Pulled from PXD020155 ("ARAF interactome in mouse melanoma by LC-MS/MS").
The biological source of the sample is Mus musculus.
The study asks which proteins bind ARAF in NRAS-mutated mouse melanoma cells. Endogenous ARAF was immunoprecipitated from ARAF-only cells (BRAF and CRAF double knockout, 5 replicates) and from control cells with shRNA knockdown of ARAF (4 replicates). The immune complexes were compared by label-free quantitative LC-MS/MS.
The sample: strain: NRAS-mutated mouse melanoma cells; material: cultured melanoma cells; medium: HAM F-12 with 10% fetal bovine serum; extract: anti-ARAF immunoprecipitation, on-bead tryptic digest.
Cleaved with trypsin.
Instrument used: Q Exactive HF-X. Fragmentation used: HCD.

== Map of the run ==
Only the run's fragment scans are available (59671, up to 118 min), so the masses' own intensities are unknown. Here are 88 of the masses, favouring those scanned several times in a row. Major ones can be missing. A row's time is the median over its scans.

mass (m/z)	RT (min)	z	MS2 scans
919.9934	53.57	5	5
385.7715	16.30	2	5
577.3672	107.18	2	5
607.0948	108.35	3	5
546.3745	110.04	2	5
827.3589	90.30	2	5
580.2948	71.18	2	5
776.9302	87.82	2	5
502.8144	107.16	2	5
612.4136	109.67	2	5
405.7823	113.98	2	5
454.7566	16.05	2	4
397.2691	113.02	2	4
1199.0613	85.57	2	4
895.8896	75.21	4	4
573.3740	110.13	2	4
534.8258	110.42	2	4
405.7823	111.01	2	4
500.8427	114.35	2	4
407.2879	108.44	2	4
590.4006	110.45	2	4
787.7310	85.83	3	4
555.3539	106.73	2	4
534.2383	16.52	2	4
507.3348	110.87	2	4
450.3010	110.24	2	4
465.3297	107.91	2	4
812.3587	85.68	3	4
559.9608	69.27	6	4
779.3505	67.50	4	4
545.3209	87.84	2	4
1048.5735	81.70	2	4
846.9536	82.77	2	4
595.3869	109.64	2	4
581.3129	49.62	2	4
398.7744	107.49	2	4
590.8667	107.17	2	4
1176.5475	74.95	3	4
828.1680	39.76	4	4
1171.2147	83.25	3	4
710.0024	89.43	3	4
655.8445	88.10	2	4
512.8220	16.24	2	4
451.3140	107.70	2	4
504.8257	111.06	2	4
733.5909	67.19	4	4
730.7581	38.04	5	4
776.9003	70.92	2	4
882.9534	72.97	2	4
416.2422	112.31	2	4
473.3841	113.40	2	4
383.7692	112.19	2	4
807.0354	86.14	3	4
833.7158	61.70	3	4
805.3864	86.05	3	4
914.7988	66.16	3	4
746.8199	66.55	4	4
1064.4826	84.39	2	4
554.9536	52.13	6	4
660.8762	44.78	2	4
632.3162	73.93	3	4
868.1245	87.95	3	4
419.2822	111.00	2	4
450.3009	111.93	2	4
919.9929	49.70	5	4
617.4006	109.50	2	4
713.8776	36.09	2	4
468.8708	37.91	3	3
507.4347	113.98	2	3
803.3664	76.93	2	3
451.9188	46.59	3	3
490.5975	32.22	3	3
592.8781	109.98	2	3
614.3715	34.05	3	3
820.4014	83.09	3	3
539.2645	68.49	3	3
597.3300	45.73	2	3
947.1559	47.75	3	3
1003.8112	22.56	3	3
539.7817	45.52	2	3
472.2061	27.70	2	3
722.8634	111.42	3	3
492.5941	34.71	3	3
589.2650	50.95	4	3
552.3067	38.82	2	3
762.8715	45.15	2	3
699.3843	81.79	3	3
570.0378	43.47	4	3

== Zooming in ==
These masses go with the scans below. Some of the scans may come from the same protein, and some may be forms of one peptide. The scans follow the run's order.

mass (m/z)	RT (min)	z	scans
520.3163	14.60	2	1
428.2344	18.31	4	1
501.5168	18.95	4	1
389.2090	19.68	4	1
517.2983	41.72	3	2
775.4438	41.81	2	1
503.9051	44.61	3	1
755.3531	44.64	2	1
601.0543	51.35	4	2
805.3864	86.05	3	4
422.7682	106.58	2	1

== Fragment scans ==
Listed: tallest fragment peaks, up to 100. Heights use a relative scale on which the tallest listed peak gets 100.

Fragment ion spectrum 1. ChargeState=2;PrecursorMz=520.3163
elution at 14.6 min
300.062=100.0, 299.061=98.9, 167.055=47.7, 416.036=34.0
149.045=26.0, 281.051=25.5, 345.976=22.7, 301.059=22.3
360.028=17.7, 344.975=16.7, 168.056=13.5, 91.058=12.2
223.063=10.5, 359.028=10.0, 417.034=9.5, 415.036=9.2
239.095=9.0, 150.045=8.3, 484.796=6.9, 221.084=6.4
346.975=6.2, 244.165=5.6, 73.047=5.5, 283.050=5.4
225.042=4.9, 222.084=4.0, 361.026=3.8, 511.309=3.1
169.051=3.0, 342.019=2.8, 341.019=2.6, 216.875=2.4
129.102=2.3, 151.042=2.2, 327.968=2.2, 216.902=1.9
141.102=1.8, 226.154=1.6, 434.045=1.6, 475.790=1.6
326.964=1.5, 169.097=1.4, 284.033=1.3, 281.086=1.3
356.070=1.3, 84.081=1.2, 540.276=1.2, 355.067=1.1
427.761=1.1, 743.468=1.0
Annotated peaks: 244.17 is y2, 743.47 is y6, 484.80 is y8++, 169.10 is b2, 540.28 is b5, 129.10 is y1-H2O, 226.15 is y2-H2O, 427.76 is y7-NH3++, 475.79 is y8-H2O++, 141.10 is a2, 511.31 is parent-H2O++, 84.08 is imm K-NH3
Top candidate: APQKDKKPK - probable
From: Ribosomal protein eL22-like 1 (Rpl22l1, Q9D7S7)

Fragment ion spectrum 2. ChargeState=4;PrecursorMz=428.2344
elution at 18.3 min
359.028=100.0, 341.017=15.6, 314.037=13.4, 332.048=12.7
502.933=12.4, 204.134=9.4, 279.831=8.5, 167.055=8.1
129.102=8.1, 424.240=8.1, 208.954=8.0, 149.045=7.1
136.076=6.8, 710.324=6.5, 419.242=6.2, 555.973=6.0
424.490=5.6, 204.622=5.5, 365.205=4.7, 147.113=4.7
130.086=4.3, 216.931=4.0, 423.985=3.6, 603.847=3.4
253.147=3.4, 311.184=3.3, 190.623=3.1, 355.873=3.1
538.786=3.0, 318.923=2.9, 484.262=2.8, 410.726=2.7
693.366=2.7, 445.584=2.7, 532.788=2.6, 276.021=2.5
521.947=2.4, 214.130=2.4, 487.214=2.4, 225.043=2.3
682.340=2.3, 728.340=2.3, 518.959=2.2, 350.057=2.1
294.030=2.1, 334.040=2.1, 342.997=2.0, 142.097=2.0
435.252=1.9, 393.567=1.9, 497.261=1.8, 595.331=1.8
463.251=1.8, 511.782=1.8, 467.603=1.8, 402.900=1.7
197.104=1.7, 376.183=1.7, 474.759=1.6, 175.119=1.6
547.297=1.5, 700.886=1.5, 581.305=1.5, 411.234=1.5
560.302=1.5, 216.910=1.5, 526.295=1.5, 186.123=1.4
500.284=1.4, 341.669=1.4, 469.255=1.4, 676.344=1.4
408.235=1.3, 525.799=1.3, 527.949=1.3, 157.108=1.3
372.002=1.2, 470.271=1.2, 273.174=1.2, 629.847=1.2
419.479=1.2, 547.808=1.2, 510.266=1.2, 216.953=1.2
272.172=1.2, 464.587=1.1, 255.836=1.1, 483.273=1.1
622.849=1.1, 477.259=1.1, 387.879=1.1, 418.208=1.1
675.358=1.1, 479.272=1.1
Annotated peaks: 147.11 is y1, 204.13 is y2, 376.18 is y4, 419.24 is b7++, 279.83 is b7+++, 483.27 is b8++, 547.30 is b9++, 365.21 is b9+++, 603.85 is b10++, 402.90 is b10+++, 445.58 is b11+++, 464.59 is b12+++, 502.93 is b13+++, 521.95 is b14+++, 129.10 is y1-H2O, 130.09 is y1-NH3, 186.12 is y2-H2O, 487.21 is y5-NH3, 410.73 is b7-NH3++, 474.76 is b8-NH3++, 538.79 is b9-NH3++, 595.33 is b10-NH3++
Top candidate: RVGRRPDQQLQGDGK - secure
From: SERPINE1 mRNA-binding protein 1 (Serbp1, Q9CY58)

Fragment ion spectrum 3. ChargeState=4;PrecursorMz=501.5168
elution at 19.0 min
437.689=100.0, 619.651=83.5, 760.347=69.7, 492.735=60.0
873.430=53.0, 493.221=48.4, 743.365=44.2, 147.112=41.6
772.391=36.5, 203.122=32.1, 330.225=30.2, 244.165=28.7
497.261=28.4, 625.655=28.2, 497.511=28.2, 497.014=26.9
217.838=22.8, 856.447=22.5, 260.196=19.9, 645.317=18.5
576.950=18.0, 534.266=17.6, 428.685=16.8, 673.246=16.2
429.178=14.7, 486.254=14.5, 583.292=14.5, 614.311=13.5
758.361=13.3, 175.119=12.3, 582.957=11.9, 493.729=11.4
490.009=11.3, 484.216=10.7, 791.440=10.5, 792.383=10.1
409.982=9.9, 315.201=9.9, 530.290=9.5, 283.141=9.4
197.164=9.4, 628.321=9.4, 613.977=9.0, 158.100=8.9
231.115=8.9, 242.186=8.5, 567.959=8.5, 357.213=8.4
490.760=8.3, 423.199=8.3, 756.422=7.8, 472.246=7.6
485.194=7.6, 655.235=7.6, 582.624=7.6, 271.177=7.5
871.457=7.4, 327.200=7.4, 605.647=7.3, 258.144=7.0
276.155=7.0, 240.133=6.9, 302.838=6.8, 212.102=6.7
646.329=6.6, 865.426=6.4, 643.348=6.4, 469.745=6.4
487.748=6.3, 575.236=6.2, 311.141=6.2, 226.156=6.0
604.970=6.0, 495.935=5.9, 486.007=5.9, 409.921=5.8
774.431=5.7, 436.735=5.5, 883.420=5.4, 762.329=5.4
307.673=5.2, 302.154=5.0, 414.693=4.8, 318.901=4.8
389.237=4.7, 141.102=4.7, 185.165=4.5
Annotated peaks: no ion series assigned
Top candidate: no confident match

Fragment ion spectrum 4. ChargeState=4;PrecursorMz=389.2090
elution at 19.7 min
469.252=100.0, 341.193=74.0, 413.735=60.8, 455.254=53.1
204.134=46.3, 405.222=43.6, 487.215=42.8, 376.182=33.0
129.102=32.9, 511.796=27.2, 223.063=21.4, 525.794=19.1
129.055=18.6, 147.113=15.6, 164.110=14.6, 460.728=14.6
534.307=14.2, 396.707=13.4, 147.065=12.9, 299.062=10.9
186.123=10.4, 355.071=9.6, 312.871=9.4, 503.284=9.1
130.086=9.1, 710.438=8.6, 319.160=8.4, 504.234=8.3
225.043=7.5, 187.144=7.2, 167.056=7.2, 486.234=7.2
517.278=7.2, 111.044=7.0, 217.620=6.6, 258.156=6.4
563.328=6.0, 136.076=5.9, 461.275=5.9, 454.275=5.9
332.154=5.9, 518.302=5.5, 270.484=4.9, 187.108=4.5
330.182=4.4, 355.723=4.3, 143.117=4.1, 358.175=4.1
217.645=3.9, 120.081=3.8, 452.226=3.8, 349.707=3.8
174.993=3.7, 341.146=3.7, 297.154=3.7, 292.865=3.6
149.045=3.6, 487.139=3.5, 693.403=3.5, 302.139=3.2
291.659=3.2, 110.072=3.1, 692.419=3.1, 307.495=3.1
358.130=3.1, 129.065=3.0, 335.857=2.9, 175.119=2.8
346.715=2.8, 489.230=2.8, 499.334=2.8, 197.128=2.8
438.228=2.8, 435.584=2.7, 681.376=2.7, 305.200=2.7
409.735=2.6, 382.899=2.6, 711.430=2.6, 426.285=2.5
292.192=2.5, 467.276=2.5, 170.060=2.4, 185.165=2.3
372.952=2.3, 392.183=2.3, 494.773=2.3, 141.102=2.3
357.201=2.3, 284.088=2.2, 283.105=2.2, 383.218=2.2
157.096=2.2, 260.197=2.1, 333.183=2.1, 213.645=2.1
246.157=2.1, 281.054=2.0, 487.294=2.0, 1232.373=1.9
Relative to scan 2, this peptide measures about 156.10 Da lighter. Recurring here: scan 2's y1, y2 and y4. Moved by the same mass, divided by the ion's charge: that scan's b7++ to 341.19 (b6++ here), b8++ to 405.22 (b7++ here), b9++ to 469.25 (b8++ here), b10++ to 525.79 (b9++ here).
Annotated peaks: 147.11 is y1, 204.13 is y2, 319.16 is y3, 376.18 is y4, 157.10 is b2, 681.38 is b6, 341.19 is b6++, 405.22 is b7++, 270.48 is b7+++, 469.25 is b8++, 525.79 is b9++, 130.09 is y1-NH3, 186.12 is y2-H2O, 187.11 is y2-NH3, 358.18 is y4-H2O, 486.23 is y5-H2O, 487.22 is y5-NH3, 396.71 is b7-NH3++, 517.28 is b9-NH3++, 129.10 is a2, 341.15 is int. PDQ
Top candidate: VGRRPDQQLQGDGK - secure
From: SERPINE1 mRNA-binding protein 1 (Serbp1, Q9CY58)

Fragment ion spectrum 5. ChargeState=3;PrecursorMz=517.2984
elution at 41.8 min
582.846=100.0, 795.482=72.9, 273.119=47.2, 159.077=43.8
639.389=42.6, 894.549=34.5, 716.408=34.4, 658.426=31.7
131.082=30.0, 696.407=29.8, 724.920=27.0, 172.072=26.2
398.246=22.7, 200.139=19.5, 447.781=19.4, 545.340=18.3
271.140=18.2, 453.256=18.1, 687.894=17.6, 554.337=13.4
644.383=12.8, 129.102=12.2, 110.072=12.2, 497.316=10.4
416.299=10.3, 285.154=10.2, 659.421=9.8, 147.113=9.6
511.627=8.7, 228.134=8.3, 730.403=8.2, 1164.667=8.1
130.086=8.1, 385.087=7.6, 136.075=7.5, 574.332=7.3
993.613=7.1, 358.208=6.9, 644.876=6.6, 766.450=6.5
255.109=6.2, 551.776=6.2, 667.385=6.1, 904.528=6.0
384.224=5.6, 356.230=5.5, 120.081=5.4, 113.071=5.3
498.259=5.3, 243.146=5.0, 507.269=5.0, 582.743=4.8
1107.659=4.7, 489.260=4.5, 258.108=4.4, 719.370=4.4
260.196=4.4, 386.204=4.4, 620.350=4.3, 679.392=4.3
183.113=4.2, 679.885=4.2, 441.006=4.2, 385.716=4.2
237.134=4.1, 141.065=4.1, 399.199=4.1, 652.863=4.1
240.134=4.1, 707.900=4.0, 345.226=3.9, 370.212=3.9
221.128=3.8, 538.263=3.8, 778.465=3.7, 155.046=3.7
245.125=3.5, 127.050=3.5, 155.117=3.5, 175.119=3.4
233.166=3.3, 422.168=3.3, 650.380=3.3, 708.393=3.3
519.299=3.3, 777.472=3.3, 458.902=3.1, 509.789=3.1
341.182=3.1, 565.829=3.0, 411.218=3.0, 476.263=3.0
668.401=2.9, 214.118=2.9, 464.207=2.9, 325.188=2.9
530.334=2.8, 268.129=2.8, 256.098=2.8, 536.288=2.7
Annotated peaks: 147.11 is y1, 260.20 is y2, 416.30 is y3, 545.34 is y4, 658.43 is y5, 795.48 is y6, 398.25 is y6++, 894.55 is y7, 447.78 is y7++, 993.61 is y8, 497.32 is y8++, 1107.66 is y9, 554.34 is y9++, 1164.67 is y10, 582.85 is y10++, 639.39 is y11++, 696.41 is y12++, 724.92 is y13++, 159.08 is b2, 273.12 is b3, 386.20 is b4, 129.10 is y1-H2O, 130.09 is y1-NH3, 200.14 is y3-NH3++, 777.47 is y6-H2O, 778.47 is y6-NH3, 574.33 is y10-NH3++, 687.89 is y12-NH3++, 716.41 is y13-NH3++, 141.07 is b2-H2O, 255.11 is b3-H2O, 256.10 is b3-NH3, 131.08 is a2, 245.13 is a3, 358.21 is a4, 511.63 is parent-NH3+++, 172.07 is int. GN, 214.12 is int. NV, 228.13 is int. NL, 237.13 is int. VH, 271.14 is int. GNV, 285.15 is int. GNL, 370.21 is int. GNVV, 384.22 is int. LGNV, 399.20 is int. NLGN, 110.07 is imm H
Top candidate: TGNLGNVVHIERLK - secure
From: Ribosomal protein eL22-like 1 (Rpl22l1, Q9D7S7)

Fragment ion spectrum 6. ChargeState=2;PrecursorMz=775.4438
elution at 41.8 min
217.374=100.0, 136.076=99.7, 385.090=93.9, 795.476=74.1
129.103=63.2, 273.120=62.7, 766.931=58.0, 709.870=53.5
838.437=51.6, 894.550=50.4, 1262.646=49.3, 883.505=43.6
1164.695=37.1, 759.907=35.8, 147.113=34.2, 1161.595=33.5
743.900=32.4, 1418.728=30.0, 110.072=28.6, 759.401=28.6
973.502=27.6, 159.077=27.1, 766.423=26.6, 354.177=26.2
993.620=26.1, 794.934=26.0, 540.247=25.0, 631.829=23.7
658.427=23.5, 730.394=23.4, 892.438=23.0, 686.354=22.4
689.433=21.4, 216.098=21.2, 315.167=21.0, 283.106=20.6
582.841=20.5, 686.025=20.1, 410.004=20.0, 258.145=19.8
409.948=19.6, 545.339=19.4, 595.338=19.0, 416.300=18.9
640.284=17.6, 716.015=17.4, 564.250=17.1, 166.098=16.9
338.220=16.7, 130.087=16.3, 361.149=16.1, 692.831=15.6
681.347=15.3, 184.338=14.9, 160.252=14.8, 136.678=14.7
Same neutral mass as scan 5, in a different charge state and at about the same time. The peaks in common include that scan's y1, y3, y4, y5, y6, y7, y8 and y10++.
Annotated peaks: 147.11 is y1, 416.30 is y3, 545.34 is y4, 658.43 is y5, 795.48 is y6, 894.55 is y7, 993.62 is y8, 1164.70 is y10, 582.84 is y10++, 159.08 is b2, 273.12 is b3, 129.10 is y1-H2O, 130.09 is y1-NH3, 540.25 is b6-NH3, 766.93 is parent-NH3++, 110.07 is imm H
Top candidate: TGNLGNVVHIERLK - secure
From: Ribosomal protein eL22-like 1 (Rpl22l1, Q9D7S7)

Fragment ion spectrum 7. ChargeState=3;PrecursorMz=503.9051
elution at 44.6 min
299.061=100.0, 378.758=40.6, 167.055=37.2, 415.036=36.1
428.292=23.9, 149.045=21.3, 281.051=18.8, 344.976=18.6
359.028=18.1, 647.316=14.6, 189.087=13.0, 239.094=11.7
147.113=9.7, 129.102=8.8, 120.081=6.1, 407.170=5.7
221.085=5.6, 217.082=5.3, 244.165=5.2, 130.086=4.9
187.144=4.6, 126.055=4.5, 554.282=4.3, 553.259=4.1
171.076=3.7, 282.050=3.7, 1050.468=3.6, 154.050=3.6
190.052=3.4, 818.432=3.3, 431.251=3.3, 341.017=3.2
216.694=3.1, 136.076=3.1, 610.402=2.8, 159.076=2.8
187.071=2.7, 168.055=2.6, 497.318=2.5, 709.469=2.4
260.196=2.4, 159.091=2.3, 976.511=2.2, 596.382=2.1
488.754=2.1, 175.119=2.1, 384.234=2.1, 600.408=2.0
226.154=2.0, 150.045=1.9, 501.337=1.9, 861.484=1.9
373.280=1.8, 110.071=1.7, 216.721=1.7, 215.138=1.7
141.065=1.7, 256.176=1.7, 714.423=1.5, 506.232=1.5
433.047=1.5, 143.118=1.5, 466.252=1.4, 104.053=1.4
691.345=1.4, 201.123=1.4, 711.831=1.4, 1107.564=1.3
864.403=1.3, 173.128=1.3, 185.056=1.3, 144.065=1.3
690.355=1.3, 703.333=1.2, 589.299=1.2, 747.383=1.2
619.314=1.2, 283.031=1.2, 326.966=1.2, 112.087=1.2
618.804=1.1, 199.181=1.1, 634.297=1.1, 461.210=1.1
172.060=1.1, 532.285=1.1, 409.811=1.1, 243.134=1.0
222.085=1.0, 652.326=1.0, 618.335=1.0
Annotated peaks: 147.11 is y1, 244.17 is y2, 714.42 is y6, 861.48 is y7, 431.25 is y7++, 976.51 is y8, 488.75 is y8++, 1107.56 is y9, 554.28 is y9++, 618.80 is y10++, 647.32 is y11++, 711.83 is y12++, 217.08 is b2, 129.10 is y1-H2O, 130.09 is y1-NH3, 226.15 is y2-H2O, 703.33 is y12-NH3++, 189.09 is a2, 104.05 is imm M, 112.09 is imm R-NH3, 120.08 is imm F
Top candidate: SEGEMDFLRSNPK - probable
From: Eukaryotic translation initiation factor 3 subunit L (Eif3l, Q8QZY1)

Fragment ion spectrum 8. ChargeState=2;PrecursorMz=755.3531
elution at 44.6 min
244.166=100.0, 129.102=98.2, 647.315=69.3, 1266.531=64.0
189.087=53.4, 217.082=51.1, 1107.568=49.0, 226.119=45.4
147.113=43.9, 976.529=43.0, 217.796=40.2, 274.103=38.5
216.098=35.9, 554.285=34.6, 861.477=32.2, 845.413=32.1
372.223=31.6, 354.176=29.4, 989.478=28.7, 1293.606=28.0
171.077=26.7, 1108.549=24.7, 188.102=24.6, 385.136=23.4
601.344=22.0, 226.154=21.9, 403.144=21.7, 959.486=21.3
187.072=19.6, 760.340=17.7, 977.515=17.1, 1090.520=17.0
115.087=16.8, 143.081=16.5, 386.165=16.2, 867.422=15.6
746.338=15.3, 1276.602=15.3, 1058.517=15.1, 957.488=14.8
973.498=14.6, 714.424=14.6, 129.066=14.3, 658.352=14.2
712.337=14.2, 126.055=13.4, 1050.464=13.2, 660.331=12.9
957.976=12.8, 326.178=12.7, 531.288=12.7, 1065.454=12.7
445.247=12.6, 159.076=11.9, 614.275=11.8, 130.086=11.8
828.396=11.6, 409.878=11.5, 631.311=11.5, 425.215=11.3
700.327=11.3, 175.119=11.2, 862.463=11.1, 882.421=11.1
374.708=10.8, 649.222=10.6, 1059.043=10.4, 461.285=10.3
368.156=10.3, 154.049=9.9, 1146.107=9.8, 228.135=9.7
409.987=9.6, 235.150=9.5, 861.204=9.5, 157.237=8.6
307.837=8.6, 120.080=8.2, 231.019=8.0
Same neutral mass as scan 7, in a different charge state and at about the same time. Recurring here: scan 7's y1, y2, y6, y7, y8, y9, y9++ and y11++.
Annotated peaks: 147.11 is y1, 244.17 is y2, 445.25 is y4, 601.34 is y5, 714.42 is y6, 861.48 is y7, 976.53 is y8, 1107.57 is y9, 554.29 is y9++, 1293.61 is y11, 647.32 is y11++, 217.08 is b2, 274.10 is b3, 403.14 is b4, 649.22 is b6, 1065.45 is b9, 1266.53 is b11, 129.10 is y1-H2O, 130.09 is y1-NH3, 226.15 is y2-H2O, 959.49 is y8-NH3, 1090.52 is y9-NH3, 1276.60 is y11-NH3, 385.14 is b4-H2O, 189.09 is a2, 746.34 is parent-H2O++, 159.08 is int. EG-CO, 187.07 is int. EG, 120.08 is imm F
Top candidate: SEGEMDFLRSNPK - secure
From: Eukaryotic translation initiation factor 3 subunit L (Eif3l, Q8QZY1)

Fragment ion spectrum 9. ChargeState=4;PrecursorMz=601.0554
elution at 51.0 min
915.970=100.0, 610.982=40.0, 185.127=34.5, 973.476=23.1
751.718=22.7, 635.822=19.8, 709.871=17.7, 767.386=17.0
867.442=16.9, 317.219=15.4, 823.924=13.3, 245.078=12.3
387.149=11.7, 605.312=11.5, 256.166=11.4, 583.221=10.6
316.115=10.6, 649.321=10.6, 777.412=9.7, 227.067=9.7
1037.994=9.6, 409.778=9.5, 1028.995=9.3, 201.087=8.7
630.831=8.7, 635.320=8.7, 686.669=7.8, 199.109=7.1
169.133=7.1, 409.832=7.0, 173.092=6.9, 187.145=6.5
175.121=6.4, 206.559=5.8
Annotated peaks: 317.22 is y3, 709.87 is y12++, 767.39 is y13++, 823.92 is y14++, 867.44 is y15++, 915.97 is y16++, 610.98 is y16+++, 973.48 is y17++, 649.32 is y17+++, 1037.99 is y18++, 185.13 is b2, 256.17 is b3, 1029.00 is y18-H2O++, 635.32 is b12-NH3++, 173.09 is int. AE-CO, 201.09 is int. AE, 227.07 is int. ED-H2O, 245.08 is int. ED, 316.12 is int. AED, 387.15 is int. AAED
Top candidate: AIAAEDPSLDFRNNPTKEDLGK - probable
From: KAT8 regulatory NSL complex subunit 1 (Kansl1, Q80TG1)

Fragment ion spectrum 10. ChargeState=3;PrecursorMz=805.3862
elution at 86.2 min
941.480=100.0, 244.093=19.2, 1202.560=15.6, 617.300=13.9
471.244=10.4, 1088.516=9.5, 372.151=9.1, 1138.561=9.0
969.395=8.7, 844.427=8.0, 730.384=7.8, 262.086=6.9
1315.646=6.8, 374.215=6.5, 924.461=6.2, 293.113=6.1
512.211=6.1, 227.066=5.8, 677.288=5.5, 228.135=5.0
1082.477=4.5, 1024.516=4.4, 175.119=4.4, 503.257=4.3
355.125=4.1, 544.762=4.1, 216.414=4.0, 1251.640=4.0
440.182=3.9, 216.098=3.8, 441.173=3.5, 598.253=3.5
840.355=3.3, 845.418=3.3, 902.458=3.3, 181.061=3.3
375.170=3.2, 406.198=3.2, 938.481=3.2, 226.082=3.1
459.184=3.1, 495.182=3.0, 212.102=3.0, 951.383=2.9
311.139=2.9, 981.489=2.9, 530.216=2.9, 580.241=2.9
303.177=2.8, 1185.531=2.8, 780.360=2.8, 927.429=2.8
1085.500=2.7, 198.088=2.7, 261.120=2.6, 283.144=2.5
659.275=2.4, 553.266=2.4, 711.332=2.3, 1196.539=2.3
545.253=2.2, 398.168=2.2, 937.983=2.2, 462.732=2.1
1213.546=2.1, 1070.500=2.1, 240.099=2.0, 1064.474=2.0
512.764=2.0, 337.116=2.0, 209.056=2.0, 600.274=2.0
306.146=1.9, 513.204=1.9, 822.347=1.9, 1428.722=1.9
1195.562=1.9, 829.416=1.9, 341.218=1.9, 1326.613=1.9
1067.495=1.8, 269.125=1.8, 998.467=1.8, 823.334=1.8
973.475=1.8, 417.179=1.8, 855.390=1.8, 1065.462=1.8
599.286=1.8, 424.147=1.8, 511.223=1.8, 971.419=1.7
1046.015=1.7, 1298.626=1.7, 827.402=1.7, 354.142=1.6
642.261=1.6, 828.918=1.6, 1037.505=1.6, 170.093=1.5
Annotated peaks: no ion series assigned
Top candidate: no confident match

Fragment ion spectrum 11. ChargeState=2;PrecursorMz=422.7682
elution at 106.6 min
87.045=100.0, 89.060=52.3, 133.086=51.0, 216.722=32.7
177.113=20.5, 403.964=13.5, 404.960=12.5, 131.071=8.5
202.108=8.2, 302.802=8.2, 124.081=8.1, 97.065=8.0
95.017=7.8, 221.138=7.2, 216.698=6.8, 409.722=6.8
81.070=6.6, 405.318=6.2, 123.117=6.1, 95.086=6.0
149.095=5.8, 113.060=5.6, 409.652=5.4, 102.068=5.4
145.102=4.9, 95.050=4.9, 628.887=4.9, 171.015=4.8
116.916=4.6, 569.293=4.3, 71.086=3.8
Annotated peaks: no ion series assigned
Top candidate: no reliable match

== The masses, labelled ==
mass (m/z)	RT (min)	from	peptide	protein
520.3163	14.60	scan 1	APQKDKKPK	Rpl22l1
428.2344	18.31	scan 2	RVGRRPDQQLQGDGK	Serbp1
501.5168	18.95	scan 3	unknown	-
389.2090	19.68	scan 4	VGRRPDQQLQGDGK	Serbp1
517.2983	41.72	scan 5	TGNLGNVVHIERLK	Rpl22l1
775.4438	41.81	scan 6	TGNLGNVVHIERLK	Rpl22l1
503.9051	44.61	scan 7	SEGEMDFLRSNPK	Eif3l
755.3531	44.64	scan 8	SEGEMDFLRSNPK	Eif3l
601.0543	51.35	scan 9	AIAAEDPSLDFRNNPTKEDLGK	Kansl1
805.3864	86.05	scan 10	unknown	-
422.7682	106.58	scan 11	unknown	-

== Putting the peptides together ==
- Scans 1, 5 and 6: 2 peptides of Ribosomal protein eL22-like 1 (Rpl22l1, Q9D7S7). These scans cover residues 2-10 and 48-61 of its 122 residues.
- Scans 2 and 4: 2 peptides of SERPINE1 mRNA-binding protein 1 (Serbp1, Q9CY58). These scans cover residues 108-122 of its 407 residues.